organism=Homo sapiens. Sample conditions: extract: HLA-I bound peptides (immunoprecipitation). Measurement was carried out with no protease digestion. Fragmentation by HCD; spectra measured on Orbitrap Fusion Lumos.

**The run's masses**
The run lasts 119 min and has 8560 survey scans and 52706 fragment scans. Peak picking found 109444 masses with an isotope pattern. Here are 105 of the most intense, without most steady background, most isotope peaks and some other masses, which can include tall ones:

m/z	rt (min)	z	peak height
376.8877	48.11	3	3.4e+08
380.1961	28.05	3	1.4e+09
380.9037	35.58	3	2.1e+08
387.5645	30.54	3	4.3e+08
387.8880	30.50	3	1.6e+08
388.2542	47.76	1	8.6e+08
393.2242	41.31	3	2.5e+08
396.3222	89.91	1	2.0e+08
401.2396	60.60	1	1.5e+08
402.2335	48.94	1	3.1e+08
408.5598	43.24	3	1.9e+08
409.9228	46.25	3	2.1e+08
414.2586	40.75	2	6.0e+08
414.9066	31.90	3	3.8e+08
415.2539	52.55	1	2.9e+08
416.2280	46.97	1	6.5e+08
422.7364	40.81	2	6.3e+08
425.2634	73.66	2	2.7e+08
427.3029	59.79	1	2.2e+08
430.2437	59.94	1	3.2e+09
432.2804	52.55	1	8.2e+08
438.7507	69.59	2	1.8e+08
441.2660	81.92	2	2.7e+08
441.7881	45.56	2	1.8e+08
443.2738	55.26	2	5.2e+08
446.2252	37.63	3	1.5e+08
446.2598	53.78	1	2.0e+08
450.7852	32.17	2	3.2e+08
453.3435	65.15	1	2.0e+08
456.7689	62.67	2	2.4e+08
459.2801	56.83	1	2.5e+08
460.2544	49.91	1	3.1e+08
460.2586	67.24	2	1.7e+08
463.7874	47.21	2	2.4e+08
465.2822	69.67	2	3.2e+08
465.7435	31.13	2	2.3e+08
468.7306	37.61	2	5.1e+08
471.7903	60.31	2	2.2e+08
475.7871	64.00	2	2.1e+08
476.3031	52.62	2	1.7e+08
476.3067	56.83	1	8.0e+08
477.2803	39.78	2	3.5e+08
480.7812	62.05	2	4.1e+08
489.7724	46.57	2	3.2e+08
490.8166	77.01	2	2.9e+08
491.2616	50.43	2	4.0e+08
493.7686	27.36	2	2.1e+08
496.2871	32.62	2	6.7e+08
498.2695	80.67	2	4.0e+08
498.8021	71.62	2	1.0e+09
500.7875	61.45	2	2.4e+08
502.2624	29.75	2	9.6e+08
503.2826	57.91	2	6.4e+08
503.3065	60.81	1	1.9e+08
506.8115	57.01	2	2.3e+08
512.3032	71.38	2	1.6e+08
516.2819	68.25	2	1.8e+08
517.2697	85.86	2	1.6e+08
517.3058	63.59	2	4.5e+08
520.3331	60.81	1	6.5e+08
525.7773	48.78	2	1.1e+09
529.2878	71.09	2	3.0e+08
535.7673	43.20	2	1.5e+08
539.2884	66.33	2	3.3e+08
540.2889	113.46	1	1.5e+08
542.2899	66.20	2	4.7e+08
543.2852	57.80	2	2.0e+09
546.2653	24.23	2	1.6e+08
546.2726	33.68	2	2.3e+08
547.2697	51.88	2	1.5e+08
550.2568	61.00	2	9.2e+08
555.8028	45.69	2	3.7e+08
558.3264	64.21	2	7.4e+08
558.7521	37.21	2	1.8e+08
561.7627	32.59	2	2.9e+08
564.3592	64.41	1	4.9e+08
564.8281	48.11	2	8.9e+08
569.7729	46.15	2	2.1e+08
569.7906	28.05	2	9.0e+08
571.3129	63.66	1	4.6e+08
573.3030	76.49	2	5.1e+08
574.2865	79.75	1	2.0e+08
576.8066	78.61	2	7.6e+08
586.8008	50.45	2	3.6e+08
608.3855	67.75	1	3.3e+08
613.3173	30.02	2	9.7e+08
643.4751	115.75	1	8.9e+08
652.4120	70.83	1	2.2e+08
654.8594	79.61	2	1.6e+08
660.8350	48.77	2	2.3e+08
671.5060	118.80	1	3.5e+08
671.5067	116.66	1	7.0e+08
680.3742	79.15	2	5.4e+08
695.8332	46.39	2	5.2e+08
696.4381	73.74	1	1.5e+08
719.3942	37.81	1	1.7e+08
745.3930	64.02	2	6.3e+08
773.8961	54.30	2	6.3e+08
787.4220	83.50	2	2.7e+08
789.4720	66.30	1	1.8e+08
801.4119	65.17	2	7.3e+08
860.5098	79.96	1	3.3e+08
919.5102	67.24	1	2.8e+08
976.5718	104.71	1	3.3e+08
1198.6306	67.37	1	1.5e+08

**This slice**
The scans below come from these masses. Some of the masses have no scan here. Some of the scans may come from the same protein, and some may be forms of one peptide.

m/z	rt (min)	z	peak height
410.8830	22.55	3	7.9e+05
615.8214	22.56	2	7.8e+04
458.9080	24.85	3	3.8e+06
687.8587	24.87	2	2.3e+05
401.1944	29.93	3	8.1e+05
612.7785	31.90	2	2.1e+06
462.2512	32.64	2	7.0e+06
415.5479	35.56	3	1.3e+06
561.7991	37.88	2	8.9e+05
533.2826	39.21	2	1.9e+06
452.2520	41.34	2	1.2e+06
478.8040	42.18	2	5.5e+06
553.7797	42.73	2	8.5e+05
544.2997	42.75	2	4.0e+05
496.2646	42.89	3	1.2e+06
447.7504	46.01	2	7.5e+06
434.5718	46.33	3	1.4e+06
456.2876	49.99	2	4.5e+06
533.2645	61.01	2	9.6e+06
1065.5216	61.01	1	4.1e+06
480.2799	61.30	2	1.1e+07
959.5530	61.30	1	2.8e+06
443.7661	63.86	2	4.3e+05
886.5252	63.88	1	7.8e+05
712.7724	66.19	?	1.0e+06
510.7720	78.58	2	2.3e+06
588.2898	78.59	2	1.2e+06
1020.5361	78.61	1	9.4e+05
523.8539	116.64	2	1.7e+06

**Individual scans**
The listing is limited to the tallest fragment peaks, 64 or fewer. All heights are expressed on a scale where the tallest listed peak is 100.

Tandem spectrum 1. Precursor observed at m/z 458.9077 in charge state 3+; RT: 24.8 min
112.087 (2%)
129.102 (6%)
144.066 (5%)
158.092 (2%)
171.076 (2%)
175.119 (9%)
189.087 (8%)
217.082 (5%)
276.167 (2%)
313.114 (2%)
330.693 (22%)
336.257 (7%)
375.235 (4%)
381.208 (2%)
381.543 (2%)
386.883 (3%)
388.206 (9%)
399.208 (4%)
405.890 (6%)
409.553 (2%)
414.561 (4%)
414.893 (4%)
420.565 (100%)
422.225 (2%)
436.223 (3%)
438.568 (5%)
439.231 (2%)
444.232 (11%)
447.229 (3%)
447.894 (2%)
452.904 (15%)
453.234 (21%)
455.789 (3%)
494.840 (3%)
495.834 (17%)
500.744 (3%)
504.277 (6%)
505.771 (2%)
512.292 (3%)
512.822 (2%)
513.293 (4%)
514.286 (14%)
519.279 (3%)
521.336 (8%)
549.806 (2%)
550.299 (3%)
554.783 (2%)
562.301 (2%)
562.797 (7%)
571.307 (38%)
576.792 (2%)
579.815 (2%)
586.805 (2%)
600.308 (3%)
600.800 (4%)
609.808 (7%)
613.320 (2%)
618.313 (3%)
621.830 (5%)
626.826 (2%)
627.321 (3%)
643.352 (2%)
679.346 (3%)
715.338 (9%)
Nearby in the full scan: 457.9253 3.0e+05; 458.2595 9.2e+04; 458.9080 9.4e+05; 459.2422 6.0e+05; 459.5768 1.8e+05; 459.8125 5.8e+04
Best match: DTNLRDREVTR
P(correct): 99%
Alternatives: none in contention
Peak labels:
112.087,imm(R-17)
158.092,y(1)-17
175.119,y(1)
189.087,a(2)
217.082,b(2)
276.167,y(2)
313.114,b(3)-18
330.693,y(5)^2
375.235,y(3)
386.883,y(9)^3
388.206,y(6)^2
420.565,y(10)^3
436.223,b(7)^2
452.904,prec-18^3
453.234,prec-17^3
500.744,b(8)^2
504.277,y(4)
514.286,y(8)-17^2
571.307,y(9)-17^2
579.815,y(9)^2
600.308,b(5)
600.800,b(10)^2
621.830,y(10)-17^2
643.352,y(5)-17
715.338,b(6)

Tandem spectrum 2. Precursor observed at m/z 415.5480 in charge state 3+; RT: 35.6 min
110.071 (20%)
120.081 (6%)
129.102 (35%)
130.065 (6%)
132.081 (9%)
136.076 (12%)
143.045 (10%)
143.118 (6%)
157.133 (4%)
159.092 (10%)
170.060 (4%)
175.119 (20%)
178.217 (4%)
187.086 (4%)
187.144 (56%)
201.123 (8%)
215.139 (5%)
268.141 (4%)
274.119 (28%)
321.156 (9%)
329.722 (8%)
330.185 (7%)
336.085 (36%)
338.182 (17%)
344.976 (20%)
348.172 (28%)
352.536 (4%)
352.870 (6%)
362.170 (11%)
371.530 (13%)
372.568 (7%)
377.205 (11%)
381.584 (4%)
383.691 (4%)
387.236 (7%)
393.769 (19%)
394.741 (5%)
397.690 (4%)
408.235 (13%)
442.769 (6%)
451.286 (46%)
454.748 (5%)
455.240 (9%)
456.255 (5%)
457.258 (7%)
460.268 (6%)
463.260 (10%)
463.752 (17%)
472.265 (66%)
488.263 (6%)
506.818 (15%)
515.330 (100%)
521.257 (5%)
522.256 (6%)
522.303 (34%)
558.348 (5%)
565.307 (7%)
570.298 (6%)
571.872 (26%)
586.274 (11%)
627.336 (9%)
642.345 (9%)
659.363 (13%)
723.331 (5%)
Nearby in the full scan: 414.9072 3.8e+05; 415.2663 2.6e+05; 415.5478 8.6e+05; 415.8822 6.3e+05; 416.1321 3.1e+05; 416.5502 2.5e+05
Best match: DWQRHAIYR
P(correct): 99%
Alternatives: none in contention
Peak labels:
110.071,imm(H)
136.076,imm(Y)
159.092,imm(W)
175.119,y(1)
274.119,a(2)
321.156,y(2)-17
330.185,y(5)^2
338.182,y(2)
362.170,b(5)^2
377.205,y(8)^3
397.690,b(6)^2
408.235,y(6)^2
463.752,y(7)-17^2
472.265,y(7)^2
522.303,y(4)
565.307,y(8)^2
586.274,b(4)
659.363,y(5)
723.331,b(5)

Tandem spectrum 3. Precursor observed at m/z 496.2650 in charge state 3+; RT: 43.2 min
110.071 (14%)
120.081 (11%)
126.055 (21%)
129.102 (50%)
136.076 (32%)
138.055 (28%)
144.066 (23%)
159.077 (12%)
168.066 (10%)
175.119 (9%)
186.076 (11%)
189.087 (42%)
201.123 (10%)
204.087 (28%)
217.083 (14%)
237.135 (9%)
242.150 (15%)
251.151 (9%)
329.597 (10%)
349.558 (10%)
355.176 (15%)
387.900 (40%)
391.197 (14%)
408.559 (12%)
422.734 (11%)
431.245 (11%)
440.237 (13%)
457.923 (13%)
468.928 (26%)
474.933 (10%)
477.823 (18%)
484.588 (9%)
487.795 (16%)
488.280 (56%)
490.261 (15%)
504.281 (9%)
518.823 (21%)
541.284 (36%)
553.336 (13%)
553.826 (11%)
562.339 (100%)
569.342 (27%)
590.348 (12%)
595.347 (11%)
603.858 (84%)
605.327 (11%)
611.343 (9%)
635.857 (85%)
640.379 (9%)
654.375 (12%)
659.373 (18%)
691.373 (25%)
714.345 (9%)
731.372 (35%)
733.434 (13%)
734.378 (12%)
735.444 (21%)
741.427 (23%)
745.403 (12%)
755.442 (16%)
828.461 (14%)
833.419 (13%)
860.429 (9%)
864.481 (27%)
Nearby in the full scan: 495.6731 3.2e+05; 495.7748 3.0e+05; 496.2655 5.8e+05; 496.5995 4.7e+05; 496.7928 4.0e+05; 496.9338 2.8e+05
Best match: DTM(ox)SLRLLTHQR
P(correct): 99%
Alternatives: none in contention
Peak labels:
110.071,imm(H)
175.119,y(1)
189.087,a(2)
217.083,b(2)
440.237,y(3)
457.923,y(11)^3
474.933,prec-64^3
490.261,prec-18^3
518.823,y(8)^2
541.284,y(4)
553.336,y(9)-18^2
553.826,y(9)-17^2
562.339,y(9)^2
603.858,y(10)-64^2
635.857,y(10)^2
654.375,y(5)
833.419,b(7)

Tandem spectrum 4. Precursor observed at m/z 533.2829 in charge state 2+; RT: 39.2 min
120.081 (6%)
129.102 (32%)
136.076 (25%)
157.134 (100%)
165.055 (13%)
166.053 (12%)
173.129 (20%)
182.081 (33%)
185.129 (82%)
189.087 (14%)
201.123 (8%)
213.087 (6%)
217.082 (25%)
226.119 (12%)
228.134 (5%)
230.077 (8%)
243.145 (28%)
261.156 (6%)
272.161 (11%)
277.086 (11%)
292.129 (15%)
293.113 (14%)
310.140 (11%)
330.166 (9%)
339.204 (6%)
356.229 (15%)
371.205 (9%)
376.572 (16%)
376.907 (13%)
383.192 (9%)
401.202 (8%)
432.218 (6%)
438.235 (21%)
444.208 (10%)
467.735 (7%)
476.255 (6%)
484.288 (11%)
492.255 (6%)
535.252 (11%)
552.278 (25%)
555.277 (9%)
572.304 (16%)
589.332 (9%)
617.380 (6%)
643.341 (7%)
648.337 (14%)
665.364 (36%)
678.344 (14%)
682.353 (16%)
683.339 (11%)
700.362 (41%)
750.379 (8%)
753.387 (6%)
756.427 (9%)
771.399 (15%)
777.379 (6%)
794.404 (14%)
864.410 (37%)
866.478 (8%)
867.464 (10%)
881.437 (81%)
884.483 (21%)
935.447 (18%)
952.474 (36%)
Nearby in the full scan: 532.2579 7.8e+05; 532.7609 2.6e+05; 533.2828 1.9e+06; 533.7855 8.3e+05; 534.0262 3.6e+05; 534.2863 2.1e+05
Best match: LASELNKQY
P(correct): 99%
Alternatives: none in contention
Peak labels:
136.076,imm(Y)
157.134,a(2)
182.081,y(1)
185.129,b(2)
189.087,internal SE-28
217.082,internal SE
228.134,internal LN
243.145,internal NK
272.161,b(3)
292.129,y(2)-18
293.113,y(2)-17
310.140,y(2)
330.166,internal SEL
356.229,internal LNK
371.205,internal NKQ
383.192,b(4)-18
401.202,b(4)
432.218,y(7)-18^2
438.235,y(3)
444.208,internal SELN
467.735,y(8)-18^2
484.288,internal LNKQ
535.252,y(4)-17
552.278,y(4)
648.337,y(5)-17
665.364,y(5)
756.427,b(7)
777.379,y(6)-17
794.404,y(6)
864.410,y(7)-17
866.478,b(8)-18
867.464,b(8)-17
881.437,y(7)
884.483,b(8)
935.447,y(8)-17
952.474,y(8)

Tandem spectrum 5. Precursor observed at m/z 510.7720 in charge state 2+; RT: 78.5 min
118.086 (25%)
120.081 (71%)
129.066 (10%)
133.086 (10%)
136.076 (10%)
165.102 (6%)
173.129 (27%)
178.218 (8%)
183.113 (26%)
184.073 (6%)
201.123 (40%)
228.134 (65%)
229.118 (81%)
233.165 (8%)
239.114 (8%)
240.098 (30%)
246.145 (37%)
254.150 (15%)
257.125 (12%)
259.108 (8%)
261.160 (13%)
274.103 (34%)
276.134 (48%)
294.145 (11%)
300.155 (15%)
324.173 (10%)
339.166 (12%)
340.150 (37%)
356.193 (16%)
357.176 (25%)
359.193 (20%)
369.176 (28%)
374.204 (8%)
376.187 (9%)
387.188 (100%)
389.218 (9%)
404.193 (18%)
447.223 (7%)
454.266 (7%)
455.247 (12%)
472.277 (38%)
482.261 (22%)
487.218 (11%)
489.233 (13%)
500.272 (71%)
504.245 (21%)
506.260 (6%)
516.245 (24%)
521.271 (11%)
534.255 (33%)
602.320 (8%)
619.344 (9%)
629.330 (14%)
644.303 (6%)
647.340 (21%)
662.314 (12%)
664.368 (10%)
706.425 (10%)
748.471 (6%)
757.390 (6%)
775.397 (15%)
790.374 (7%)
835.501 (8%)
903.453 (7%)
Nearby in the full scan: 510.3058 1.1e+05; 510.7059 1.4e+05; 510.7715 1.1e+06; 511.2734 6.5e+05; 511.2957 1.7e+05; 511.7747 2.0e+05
Best match: LSADIFQQV
P(correct): 99%
Alternatives: none in contention
Peak labels:
118.086,y(1)
120.081,imm(F)
173.129,a(2)
183.113,b(2)-18
201.123,b(2)
228.134,y(2)-18
229.118,y(2)-17
233.165,internal IF-28
246.145,y(2)
254.150,b(3)-18
257.125,internal QQ
261.160,internal IF
274.103,internal SAD
276.134,internal FQ
300.155,internal ADI
356.193,y(3)-18
357.176,y(3)-17
359.193,a(4)
369.176,b(4)-18
374.204,y(3)
376.187,internal DIF
387.188,b(4)
389.218,internal IFQ
404.193,internal FQQ
447.223,internal ADIF
472.277,a(5)
482.261,b(5)-18
500.272,b(5)
504.245,y(4)-17
521.271,y(4)
619.344,a(6)
629.330,b(6)-18
647.340,b(6)
757.390,b(7)-18
775.397,b(7)
903.453,b(8)

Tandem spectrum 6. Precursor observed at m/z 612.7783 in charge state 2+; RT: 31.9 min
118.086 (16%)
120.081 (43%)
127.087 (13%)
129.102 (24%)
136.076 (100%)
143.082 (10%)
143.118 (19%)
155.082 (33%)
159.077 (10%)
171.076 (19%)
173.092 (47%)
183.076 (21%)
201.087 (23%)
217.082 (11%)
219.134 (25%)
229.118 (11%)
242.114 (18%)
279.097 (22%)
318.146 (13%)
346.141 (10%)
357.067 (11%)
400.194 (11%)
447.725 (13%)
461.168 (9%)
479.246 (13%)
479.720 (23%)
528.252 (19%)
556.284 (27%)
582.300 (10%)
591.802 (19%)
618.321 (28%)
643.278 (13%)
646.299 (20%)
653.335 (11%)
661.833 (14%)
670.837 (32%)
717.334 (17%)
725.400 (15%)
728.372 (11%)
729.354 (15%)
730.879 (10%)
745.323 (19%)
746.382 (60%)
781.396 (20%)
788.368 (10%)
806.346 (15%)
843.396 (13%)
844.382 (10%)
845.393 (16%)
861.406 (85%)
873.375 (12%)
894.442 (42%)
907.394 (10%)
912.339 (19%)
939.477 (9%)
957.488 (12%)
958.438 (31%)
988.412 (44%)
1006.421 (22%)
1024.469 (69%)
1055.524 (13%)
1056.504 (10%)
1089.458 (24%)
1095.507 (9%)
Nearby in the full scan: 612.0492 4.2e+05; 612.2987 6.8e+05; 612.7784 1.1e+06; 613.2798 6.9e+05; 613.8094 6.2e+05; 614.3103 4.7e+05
Best match: EAYDQRQDTV
P(correct): 99%
Alternatives: none in contention
Peak labels:
118.086,y(1)
136.076,imm(Y)
173.092,a(2)
183.076,b(2)-18
201.087,b(2)
217.082,internal DT
219.134,y(2)
279.097,internal YD
346.141,b(3)-18
400.194,internal DQR
461.168,b(4)-18
528.252,internal DQRQ
618.321,y(5)
728.372,y(6)-18
729.354,y(6)-17
745.323,b(6)-18
746.382,y(6)
843.396,y(7)-18
844.382,y(7)-17
861.406,y(7)
988.412,b(8)-18
1006.421,b(8)
1024.469,y(8)
1089.458,b(9)-18
1095.507,y(9)

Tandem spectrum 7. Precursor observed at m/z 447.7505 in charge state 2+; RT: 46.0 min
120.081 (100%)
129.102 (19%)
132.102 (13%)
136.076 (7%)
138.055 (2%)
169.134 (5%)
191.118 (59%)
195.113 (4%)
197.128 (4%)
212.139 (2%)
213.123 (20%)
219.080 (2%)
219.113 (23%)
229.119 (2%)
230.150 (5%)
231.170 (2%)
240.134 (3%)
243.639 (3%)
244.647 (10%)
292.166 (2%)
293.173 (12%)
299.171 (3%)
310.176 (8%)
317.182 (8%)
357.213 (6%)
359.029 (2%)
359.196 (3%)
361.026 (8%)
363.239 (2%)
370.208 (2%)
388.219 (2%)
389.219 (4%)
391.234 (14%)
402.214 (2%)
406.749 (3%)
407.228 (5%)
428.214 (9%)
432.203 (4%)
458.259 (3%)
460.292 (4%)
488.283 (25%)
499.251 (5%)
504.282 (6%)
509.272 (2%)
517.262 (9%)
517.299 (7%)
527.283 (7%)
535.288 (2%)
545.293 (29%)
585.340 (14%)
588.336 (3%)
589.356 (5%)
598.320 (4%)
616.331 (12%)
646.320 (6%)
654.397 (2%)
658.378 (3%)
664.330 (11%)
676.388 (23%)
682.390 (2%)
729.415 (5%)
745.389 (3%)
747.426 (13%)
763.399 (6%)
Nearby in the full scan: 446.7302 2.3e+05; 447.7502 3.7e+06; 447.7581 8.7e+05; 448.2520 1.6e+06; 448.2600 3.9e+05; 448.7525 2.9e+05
Best match: FASTKEVL
P(correct): 99%
Alternatives: none in contention
Peak labels:
120.081,imm(F)
132.102,y(1)
191.118,a(2)
212.139,internal TK-18
219.113,b(2)
229.119,internal EV
230.150,internal TK
231.170,y(2)
299.171,internal STK-18
317.182,internal STK
357.213,internal KEV
388.219,internal ASTK
458.259,internal TKEV
535.288,b(5)
589.356,y(5)
646.320,b(6)-18
658.378,y(6)-18
664.330,b(6)
676.388,y(6)
729.415,y(7)-18
745.389,b(7)-18
747.426,y(7)
763.399,b(7)

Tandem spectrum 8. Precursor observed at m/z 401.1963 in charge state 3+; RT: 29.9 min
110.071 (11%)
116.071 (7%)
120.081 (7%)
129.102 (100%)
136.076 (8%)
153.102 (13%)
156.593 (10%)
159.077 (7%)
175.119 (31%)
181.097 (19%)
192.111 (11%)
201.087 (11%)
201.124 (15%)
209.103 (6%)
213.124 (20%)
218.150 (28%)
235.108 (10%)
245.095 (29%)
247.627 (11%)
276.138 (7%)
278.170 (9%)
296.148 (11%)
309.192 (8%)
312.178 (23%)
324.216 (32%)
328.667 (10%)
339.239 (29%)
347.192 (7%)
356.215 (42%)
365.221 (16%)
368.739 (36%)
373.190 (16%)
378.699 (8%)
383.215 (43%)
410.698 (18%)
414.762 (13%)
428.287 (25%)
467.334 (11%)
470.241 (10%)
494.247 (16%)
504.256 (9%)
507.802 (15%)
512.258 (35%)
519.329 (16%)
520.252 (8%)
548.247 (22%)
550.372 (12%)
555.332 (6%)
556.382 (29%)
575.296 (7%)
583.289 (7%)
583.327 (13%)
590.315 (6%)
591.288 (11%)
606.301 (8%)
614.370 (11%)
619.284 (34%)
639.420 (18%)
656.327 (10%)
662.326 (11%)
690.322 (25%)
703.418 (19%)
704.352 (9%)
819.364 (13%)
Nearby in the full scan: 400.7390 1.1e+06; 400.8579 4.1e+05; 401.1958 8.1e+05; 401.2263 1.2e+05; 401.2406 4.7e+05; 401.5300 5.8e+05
Best match: DFREAAEAHR
P(correct): 99%
Alternatives: none in contention
Peak labels:
110.071,imm(H)
120.081,imm(F)
156.593,y(2)^2
175.119,y(1)
192.111,y(3)^2
235.108,a(2)
245.095,b(2)-18
247.627,y(4)-18^2
312.178,y(2)
383.215,y(3)
470.241,y(8)^2
494.247,y(4)-18
504.256,internal FREA
512.258,y(4)
520.252,a(4)
548.247,b(4)
583.289,y(5)
591.288,a(5)
619.284,b(5)
662.326,a(6)
690.322,b(6)
819.364,b(7)

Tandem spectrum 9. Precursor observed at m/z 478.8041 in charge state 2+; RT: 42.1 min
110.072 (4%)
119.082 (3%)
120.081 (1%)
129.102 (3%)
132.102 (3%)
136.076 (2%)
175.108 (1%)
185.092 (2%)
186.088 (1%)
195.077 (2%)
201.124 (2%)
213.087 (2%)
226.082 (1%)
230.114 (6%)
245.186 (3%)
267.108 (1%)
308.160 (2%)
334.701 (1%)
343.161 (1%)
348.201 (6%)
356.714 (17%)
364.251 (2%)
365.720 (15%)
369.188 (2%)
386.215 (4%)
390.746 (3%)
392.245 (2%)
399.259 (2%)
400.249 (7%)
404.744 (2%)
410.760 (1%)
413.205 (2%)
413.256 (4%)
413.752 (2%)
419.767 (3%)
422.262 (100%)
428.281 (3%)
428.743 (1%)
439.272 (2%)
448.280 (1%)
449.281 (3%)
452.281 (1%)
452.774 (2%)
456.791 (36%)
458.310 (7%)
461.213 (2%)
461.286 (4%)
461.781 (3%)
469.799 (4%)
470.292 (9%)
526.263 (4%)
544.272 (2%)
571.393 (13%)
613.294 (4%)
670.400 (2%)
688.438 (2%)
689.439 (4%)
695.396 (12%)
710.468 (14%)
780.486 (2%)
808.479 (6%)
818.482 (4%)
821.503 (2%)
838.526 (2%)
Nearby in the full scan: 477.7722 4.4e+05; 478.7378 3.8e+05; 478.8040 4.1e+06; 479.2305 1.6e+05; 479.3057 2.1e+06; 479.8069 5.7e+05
Best match: TQRLGRII
P(correct): 99%
Alternatives: none in contention
Peak labels:
132.102,y(1)
213.087,b(2)-17
230.114,b(2)
245.186,y(2)
348.201,b(6)-17^2
356.714,b(6)^2
364.251,y(6)^2
369.188,b(3)-17
386.215,b(3)
404.744,b(7)-17^2
413.256,b(7)^2
419.767,y(7)-17^2
428.281,y(7)^2
458.310,y(4)
469.799,prec-18^2
470.292,prec-17^2
571.393,y(5)
695.396,b(6)-17
710.468,y(6)-17
808.479,b(7)-17
838.526,y(7)-17

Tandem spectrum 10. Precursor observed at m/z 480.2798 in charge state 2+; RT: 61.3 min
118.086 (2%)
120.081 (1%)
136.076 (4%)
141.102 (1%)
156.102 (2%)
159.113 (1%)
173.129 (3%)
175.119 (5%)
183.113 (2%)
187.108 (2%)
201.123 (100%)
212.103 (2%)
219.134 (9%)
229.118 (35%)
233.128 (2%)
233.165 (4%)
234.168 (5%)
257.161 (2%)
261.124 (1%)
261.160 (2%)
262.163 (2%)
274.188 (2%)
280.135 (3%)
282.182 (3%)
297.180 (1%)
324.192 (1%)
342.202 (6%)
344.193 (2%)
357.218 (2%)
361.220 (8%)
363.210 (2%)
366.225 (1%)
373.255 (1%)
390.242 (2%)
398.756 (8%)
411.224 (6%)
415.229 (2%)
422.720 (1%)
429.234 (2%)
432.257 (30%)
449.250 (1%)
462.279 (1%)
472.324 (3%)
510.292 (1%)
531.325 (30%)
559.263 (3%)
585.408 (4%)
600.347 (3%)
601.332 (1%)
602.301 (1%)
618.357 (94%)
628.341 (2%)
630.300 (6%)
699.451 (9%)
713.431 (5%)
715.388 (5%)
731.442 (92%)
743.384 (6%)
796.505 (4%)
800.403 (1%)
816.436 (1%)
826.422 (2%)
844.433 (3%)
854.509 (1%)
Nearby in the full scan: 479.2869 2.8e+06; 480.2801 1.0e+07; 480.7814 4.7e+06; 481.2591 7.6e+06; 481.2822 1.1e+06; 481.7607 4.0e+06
Best match: DILSVASVR
P(correct): 99%
Alternatives: none in contention
Peak labels:
159.113,internal SV-28
175.119,y(1)
187.108,internal SV
201.123,a(2)
229.118,b(2)
257.161,y(2)-17
274.188,y(2)
324.192,b(3)-18
342.202,b(3)
344.193,y(3)-17
357.218,y(7)-18^2
361.220,y(3)
366.225,y(7)^2
411.224,b(4)-18
415.229,y(4)-17
429.234,b(4)
432.257,y(4)
510.292,b(5)-18
531.325,y(5)
600.347,y(6)-18
601.332,y(6)-17
618.357,y(6)
713.431,y(7)-18
731.442,y(7)

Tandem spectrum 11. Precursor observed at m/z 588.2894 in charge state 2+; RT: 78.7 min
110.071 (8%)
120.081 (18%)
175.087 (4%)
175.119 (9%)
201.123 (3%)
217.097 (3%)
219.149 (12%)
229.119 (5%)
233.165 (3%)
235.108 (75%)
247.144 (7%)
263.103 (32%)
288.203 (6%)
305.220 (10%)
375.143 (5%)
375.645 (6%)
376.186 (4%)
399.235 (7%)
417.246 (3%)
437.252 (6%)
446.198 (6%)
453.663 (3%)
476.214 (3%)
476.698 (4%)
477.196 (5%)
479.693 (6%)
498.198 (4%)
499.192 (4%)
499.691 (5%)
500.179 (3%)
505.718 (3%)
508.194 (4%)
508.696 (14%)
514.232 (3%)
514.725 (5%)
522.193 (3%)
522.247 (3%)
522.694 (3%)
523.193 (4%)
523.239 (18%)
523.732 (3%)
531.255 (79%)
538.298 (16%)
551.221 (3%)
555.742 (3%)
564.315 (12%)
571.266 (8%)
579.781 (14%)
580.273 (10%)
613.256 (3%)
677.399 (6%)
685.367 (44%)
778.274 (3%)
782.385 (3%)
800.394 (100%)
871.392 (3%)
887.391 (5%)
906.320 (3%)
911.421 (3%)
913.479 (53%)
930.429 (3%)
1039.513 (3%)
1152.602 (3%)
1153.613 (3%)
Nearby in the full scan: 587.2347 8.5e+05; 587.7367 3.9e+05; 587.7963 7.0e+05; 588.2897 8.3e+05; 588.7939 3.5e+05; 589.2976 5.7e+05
Best match: DFIDFTYVR
P(correct): 99%
Alternatives: none in contention
Peak labels:
120.081,imm(F)
175.119,y(1)
201.123,internal ID-28
229.119,internal ID
235.108,a(2)
263.103,b(2)
376.186,b(3)
437.252,y(3)
538.298,y(4)
579.781,prec-17^2
685.367,y(5)
782.385,y(6)-18
800.394,y(6)
913.479,y(7)

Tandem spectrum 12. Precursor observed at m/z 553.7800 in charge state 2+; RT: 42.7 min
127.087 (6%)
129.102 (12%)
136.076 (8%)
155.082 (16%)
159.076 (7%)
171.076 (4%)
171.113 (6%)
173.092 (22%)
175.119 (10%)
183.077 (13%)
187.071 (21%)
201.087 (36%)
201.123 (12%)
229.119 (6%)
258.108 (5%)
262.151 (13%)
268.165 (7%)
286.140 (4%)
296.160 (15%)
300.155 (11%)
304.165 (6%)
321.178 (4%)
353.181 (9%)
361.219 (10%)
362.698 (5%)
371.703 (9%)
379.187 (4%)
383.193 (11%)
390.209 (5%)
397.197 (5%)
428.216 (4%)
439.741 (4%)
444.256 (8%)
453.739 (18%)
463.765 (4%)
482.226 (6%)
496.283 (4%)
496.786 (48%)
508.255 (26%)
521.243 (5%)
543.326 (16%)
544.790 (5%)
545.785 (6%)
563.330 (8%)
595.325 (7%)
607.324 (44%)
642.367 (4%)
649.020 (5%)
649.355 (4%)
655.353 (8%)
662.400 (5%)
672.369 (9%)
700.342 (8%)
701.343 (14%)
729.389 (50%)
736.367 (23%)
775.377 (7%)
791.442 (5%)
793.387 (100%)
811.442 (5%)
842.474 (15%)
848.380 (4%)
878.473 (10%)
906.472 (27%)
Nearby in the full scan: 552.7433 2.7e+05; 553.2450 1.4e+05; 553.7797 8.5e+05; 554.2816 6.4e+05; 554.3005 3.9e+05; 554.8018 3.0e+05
Best match: EALGEVM(ox)VSR
P(correct): 99%
Alternatives: none in contention
Peak labels:
159.076,internal GE-28
171.113,internal LG
173.092,a(2)
175.119,y(1)
183.077,b(2)-18
187.071,internal GE
201.087,b(2)
201.123,internal EV-28
229.119,internal EV
262.151,y(2)
286.140,internal GEV
296.160,b(3)-18
300.155,internal LGE
304.165,y(5)^2
353.181,b(4)-18
361.219,y(3)
397.197,y(7)^2
444.256,y(4)-64
453.739,y(8)^2
482.226,b(5)-18
508.255,y(4)
543.326,y(5)-64
607.324,y(5)
672.369,y(6)-64
729.389,y(7)-64
736.367,y(6)
775.377,y(7)-18
793.387,y(7)
842.474,y(8)-64
906.472,y(8)

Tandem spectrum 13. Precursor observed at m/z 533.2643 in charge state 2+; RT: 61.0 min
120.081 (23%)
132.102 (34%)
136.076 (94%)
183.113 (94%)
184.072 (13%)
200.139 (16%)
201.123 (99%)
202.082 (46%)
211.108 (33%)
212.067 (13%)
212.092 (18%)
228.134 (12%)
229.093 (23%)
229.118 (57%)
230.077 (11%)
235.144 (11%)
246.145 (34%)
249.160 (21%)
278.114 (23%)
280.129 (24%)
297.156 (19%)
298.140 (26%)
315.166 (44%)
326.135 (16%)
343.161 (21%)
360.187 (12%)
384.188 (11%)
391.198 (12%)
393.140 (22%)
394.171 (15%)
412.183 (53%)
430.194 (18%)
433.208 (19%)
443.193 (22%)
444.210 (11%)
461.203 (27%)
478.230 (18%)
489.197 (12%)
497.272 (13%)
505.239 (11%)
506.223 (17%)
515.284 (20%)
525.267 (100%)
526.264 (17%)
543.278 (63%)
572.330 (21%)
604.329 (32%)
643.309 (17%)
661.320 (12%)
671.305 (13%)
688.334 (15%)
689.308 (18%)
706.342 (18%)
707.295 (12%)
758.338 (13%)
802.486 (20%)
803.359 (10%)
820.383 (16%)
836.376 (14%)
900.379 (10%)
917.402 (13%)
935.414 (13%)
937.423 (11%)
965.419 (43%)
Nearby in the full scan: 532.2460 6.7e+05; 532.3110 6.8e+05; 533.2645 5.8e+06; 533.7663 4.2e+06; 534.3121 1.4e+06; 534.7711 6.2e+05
Best match: EVSNLYNNI
P(correct): 99%
Alternatives: none in contention
Peak labels:
132.102,y(1)
136.076,imm(Y)
184.072,internal SN-18
201.123,a(2)
202.082,internal SN
211.108,b(2)-18
228.134,y(2)-18
229.093,internal NN
229.118,b(2)
246.145,y(2)
278.114,internal YN
297.156,internal SNL-18
298.140,b(3)-18
315.166,internal SNL
343.161,y(3)-17
360.187,y(3)
391.198,internal NLY
412.183,b(4)-18
430.194,b(4)
478.230,internal SNLY
505.239,y(4)-18
506.223,y(4)-17
515.284,a(5)
525.267,b(5)-18
543.278,b(5)
688.334,b(6)-18
689.308,b(6)-17
706.342,b(6)
803.359,b(7)-17
820.383,b(7)
917.402,b(8)-17

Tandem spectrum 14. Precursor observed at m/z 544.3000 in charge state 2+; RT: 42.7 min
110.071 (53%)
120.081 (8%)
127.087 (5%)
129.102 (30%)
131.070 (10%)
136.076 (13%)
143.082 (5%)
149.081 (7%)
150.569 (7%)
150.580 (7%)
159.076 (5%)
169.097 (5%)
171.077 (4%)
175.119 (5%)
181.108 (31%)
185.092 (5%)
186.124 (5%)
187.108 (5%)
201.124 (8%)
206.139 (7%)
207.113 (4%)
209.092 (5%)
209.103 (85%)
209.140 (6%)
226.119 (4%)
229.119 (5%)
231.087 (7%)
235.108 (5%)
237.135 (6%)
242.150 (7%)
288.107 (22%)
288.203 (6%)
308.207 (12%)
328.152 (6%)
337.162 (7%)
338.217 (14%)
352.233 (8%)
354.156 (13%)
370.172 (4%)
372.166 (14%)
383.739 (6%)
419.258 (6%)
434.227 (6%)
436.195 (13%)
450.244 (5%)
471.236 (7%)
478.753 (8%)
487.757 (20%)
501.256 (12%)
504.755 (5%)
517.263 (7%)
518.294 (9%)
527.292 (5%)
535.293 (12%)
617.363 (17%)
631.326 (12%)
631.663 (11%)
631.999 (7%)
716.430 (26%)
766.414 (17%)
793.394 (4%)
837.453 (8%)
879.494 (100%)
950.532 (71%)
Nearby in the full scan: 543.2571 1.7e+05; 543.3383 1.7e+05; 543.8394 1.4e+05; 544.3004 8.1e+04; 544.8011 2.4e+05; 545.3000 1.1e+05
Best match: HAYVVTERI
P(correct): 99%
Alternatives: none in contention
Peak labels:
110.071,imm(H)
136.076,imm(Y)
181.108,a(2)
201.124,internal VT
207.113,internal AY-28
209.103,b(2)
235.108,internal AY
288.203,y(2)
354.156,b(3)-18
372.166,b(3)
471.236,b(4)
478.753,b(8)^2
518.294,y(4)
535.293,prec-18^2
617.363,y(5)
716.430,y(6)
879.494,y(7)
950.532,y(8)

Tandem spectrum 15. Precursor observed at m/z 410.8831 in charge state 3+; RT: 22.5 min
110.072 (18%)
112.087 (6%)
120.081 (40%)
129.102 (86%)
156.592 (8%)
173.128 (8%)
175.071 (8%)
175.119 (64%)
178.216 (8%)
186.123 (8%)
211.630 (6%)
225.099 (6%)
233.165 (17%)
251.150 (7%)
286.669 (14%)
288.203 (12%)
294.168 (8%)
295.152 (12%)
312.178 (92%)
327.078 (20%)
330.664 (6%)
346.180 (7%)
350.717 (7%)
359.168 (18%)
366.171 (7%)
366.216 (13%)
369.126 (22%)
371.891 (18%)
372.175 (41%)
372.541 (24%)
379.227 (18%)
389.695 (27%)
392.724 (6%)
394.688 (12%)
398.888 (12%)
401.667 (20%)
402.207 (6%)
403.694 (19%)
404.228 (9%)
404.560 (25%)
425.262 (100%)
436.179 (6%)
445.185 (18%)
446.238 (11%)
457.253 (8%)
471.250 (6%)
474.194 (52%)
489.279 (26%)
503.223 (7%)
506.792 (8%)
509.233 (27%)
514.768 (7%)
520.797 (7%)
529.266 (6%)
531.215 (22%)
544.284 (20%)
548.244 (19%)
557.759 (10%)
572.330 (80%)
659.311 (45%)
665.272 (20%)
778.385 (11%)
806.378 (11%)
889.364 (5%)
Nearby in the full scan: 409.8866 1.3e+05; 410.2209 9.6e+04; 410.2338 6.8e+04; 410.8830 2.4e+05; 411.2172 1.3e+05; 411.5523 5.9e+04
Best match: DSRDGKFIHR
P(correct): 99%
Alternatives: none in contention
Peak labels:
110.072,imm(H)
112.087,imm(R-17)
120.081,imm(F)
156.592,y(2)^2
175.071,a(2)
175.119,y(1)
186.123,internal GK
251.150,internal IH
286.669,y(4)^2
294.168,y(2)-18
295.152,y(2)-17
312.178,y(2)
350.717,y(5)^2
359.168,b(3)
372.541,y(9)^3
379.227,y(6)^2
394.688,b(7)-18^2
403.694,b(7)^2
425.262,y(3)
457.253,internal RDGK
474.194,b(4)
503.223,a(5)
531.215,b(5)
572.330,y(4)
659.311,b(6)
778.385,a(7)
806.378,b(7)

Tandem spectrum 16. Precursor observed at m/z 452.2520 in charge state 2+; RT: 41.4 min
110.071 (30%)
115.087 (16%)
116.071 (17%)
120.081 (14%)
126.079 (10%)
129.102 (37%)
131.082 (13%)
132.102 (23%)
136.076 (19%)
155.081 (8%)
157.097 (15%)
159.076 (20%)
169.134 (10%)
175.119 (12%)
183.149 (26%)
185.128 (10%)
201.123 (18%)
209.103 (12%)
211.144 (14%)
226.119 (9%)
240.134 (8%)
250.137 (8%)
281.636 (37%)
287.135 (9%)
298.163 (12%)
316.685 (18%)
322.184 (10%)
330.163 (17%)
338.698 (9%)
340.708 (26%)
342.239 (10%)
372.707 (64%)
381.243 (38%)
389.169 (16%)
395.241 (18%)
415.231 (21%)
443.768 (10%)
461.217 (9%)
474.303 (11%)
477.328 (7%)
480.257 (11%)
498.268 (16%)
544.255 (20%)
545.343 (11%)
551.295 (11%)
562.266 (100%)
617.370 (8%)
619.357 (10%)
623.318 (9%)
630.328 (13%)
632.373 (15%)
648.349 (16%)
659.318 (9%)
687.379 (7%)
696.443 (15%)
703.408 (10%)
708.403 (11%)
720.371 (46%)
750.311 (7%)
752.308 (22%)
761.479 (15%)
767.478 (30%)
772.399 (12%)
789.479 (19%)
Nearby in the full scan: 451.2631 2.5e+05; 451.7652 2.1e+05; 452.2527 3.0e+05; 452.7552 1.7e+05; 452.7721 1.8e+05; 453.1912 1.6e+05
Best match: TGQKM(ox)PLI
P(correct): 99%
Alternatives: none in contention
Peak labels:
131.082,a(2)
132.102,y(1)
159.076,b(2)
281.636,b(5)^2
287.135,b(3)
330.163,b(6)^2
342.239,y(3)
415.231,b(4)
461.217,internal GQKM(ox)
498.268,b(5)-64
544.255,b(5)-18
562.266,b(5)
617.370,y(5)
659.318,b(6)
708.403,b(7)-64
772.399,b(7)

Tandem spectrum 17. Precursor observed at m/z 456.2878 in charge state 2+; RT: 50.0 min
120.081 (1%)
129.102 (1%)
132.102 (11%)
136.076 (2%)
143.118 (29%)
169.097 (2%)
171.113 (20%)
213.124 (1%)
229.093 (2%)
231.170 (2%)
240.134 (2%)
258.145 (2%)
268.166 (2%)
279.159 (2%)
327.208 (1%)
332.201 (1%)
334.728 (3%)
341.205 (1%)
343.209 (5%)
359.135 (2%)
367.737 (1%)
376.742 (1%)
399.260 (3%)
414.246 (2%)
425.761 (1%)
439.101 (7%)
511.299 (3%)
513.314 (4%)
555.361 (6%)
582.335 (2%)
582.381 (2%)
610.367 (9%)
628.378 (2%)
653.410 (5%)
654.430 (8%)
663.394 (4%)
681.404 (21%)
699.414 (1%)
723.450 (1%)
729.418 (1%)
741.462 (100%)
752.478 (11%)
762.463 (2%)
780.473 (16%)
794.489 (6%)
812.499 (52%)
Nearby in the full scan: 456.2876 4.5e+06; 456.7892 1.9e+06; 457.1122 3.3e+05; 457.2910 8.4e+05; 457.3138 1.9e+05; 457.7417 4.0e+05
Best match: VASVRPAVL
P(correct): 99%
Alternatives: none in contention
Peak labels:
132.102,y(1)
143.118,a(2)
169.097,internal PA
171.113,b(2)
231.170,y(2)
240.134,b(3)-18
258.145,b(3)
268.166,internal PAV
332.201,b(7)-18^2
341.205,b(7)^2
343.209,internal SVR
399.260,y(4)
414.246,internal ASVR
513.314,b(5)
555.361,y(5)
610.367,b(6)
653.410,a(7)
654.430,y(6)
663.394,b(7)-18
681.404,b(7)
723.450,y(7)-18
741.462,y(7)
752.478,a(8)
762.463,b(8)-18
780.473,b(8)
794.489,y(8)-18
812.499,y(8)

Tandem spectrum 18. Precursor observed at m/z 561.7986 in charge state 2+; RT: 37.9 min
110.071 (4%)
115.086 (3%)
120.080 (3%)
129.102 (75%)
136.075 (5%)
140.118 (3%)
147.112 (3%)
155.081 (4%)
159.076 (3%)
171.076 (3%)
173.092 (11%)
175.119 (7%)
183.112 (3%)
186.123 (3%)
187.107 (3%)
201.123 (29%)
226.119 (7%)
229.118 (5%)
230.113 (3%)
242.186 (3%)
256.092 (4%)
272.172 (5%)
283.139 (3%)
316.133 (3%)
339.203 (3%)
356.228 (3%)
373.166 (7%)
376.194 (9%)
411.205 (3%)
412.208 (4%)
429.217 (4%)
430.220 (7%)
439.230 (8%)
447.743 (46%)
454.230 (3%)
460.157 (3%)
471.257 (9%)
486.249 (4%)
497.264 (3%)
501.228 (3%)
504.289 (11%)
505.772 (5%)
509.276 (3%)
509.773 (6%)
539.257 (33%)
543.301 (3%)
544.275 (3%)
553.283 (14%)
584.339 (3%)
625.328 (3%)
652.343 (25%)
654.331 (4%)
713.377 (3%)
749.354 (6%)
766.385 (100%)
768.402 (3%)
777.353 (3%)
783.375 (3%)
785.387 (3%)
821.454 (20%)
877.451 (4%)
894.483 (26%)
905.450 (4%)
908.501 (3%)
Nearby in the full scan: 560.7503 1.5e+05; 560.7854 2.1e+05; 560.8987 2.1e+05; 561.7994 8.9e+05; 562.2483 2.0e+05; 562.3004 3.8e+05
Best match: DIKNIYSNR
P(correct): 99%
Alternatives: none in contention
Peak labels:
136.075,imm(Y)
175.119,y(1)
201.123,a(2)
229.118,b(2)
242.186,internal IK
339.203,b(3)-18
356.228,internal IKN
376.194,y(3)
439.230,y(7)-17^2
447.743,y(7)^2
454.230,b(4)-17
471.257,b(4)
504.289,y(8)^2
539.257,y(4)
553.283,prec-17^2
584.339,b(5)
652.343,y(5)
749.354,y(6)-17
766.385,y(6)
877.451,y(7)-17
894.483,y(7)

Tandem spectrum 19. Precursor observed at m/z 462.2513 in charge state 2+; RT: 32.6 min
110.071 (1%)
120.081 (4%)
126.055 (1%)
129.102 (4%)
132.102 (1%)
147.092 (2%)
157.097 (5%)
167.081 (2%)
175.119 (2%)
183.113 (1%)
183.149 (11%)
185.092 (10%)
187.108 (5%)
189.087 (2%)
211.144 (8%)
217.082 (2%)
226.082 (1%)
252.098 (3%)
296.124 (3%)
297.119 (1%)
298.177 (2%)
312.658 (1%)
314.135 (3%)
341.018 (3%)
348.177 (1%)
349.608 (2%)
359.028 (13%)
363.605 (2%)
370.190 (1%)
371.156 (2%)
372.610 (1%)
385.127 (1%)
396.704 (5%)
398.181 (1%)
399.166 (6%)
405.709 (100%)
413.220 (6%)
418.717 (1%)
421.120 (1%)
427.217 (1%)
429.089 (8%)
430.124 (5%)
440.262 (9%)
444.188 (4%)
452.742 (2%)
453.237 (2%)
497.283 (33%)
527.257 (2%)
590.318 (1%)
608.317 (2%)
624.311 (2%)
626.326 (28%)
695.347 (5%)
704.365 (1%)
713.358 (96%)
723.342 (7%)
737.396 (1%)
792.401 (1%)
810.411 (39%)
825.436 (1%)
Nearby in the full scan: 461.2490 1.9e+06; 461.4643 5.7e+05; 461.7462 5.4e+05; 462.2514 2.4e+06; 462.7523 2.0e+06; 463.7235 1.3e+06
Best match: LPSEGPRPA
P(correct): 99%
Alternatives: none in contention
Peak labels:
157.097,internal PS-28
167.081,internal PS-18
183.149,a(2)
185.092,internal PS
187.108,y(2)
189.087,internal SE-28
211.144,b(2)
217.082,internal SE
296.124,internal PSE-18
298.177,b(3)
314.135,internal PSE
348.177,y(7)-18^2
371.156,internal PSEG
396.704,y(8)-18^2
405.709,y(8)^2
427.217,b(4)
440.262,y(4)
497.283,y(5)
608.317,y(6)-18
624.311,internal PSEGPR
626.326,y(6)
695.347,y(7)-18
713.358,y(7)
737.396,b(7)
792.401,y(8)-18
810.411,y(8)

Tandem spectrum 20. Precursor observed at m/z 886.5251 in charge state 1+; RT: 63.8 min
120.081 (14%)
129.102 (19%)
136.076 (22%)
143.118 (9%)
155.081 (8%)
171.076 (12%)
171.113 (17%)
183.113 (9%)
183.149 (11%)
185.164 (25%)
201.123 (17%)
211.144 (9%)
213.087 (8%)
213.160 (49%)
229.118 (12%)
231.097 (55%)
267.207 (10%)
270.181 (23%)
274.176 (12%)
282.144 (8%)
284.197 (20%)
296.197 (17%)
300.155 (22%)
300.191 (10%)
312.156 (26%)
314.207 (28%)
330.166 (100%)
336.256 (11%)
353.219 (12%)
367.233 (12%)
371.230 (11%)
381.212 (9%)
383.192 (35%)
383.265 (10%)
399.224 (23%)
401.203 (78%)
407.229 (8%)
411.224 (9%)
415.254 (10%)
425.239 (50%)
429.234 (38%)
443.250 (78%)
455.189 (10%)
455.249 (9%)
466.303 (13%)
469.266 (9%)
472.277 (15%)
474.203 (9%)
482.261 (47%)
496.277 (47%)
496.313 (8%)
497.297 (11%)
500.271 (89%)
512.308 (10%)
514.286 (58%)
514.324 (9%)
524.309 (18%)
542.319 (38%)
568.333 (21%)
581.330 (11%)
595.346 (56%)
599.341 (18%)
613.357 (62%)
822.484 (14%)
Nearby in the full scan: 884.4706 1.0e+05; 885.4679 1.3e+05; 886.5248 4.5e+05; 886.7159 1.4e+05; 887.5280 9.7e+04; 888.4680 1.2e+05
Best match: IVTEVAVGV
P(correct): 99%
Alternatives: none in contention
Peak labels:
185.164,a(2)
213.160,b(2)
270.181,internal VAV
274.176,y(3)
282.144,internal EVA-18
300.155,internal EVA
312.156,internal VTE-18
314.207,b(3)
330.166,internal VTE
399.224,internal EVAV
401.203,internal TEVA
415.254,a(4)
425.239,b(4)-18
429.234,internal VTEV
443.250,b(4)
514.324,a(5)
524.309,b(5)-18
542.319,b(5)
595.346,b(6)-18
613.357,b(6)

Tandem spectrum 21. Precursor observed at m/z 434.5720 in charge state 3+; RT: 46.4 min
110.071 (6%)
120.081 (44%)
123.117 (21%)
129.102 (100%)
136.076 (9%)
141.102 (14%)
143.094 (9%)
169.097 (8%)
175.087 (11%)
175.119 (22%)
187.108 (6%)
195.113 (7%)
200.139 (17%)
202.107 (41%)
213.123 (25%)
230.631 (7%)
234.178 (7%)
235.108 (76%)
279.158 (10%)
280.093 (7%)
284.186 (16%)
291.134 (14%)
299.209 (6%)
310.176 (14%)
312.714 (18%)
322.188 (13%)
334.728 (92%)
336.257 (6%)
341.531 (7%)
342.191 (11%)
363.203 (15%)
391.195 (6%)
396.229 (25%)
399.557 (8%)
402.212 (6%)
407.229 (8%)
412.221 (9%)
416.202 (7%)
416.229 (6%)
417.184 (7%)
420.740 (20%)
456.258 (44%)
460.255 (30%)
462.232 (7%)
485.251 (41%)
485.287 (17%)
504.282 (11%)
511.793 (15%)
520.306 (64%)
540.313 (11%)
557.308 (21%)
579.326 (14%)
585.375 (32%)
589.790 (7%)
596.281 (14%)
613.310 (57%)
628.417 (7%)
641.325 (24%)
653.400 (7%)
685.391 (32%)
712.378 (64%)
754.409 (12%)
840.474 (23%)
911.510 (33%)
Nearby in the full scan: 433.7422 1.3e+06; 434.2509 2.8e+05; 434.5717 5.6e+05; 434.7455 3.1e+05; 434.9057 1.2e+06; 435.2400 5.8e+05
Best match: DFKAKVQYFR
P(correct): 99%
Alternatives: none in contention
Peak labels:
120.081,imm(F)
136.076,imm(Y)
175.119,y(1)
200.139,internal KA
235.108,a(2)
299.209,internal AKV
322.188,y(2)
363.203,a(3)
391.195,b(3)
396.229,y(9)^3
420.740,y(6)^2
456.258,y(7)^2
462.232,b(4)
485.251,y(3)
511.793,y(8)-17^2
520.306,y(8)^2
596.281,y(4)-17
613.310,y(4)
712.378,y(5)
840.474,y(6)
911.510,y(7)

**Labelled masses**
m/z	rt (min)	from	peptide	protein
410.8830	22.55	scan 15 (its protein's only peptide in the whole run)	DSRDGKFIHR	CWC25 (rests on one peptide)
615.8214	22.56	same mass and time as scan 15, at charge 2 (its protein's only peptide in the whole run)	DSRDGKFIHR	CWC25 (rests on one peptide)
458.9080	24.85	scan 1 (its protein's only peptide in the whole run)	DTNLRDREVTR	TDP2 (rests on one peptide)
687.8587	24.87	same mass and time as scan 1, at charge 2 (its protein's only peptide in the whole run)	DTNLRDREVTR	TDP2 (rests on one peptide)
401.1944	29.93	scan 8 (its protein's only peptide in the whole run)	DFREAAEAHR	METAP2 (rests on one peptide)
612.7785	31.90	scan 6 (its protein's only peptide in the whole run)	EAYDQRQDTV	TBCB (rests on one peptide)
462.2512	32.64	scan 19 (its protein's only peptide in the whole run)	LPSEGPRPA	BLVRB (rests on one peptide)
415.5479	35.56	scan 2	DWQRHAIYR	ITCH
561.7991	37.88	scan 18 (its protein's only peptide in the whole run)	DIKNIYSNR	LCA5 (rests on one peptide)
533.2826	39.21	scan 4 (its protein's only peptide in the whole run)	LASELNKQY	CHD2 (rests on one peptide)
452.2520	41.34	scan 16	TGQKM(ox)PLI	AKR1A1
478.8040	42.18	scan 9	TQRLGRII	UFL1
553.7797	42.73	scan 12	EALGEVM(ox)VSR	ABCF1
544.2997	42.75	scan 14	HAYVVTERI	SARDH
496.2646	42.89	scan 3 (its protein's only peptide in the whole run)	DTM(ox)SLRLLTHQR	NCAPH2 (rests on one peptide)
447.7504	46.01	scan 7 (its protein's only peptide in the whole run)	FASTKEVL	RGL1 (rests on one peptide)
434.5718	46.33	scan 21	DFKAKVQYFR	ITCH
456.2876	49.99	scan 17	VASVRPAVL	AKR1A1
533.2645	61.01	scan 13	EVSNLYNNI	UFL1
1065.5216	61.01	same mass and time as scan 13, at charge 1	EVSNLYNNI	UFL1
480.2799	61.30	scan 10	DILSVASVR	AKR1A1
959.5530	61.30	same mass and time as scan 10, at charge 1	DILSVASVR	AKR1A1
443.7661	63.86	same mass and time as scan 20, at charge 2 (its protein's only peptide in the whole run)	IVTEVAVGV	PTBP2 (rests on one peptide)
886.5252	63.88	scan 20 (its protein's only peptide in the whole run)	IVTEVAVGV	PTBP2 (rests on one peptide)
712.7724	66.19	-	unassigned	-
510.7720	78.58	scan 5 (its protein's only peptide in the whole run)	LSADIFQQV	NFAT5 (rests on one peptide)
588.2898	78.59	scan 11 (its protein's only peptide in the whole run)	DFIDFTYVR	ATG101 (rests on one peptide)
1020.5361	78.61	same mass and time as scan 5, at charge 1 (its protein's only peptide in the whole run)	LSADIFQQV	NFAT5 (rests on one peptide)
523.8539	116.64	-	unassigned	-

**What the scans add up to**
- Scans 2 and 21: 2 peptides of E3 ubiquitin-protein ligase Itchy homolog (ITCH, Q96J02). These scans cover residues 527-536 and 792-800 of its 903 residues.
- Scans 9 and 13: 2 peptides of E3 UFM1-protein ligase 1 (UFL1, O94874). These scans cover residues 158-165 and 543-551 of its 794 residues.
- Scans 10, 16 and 17: 3 peptides of Aldo-keto reductase family 1 member A1 (AKR1A1, P14550). These scans cover residues 10-17 and 171-183 of its 325 residues.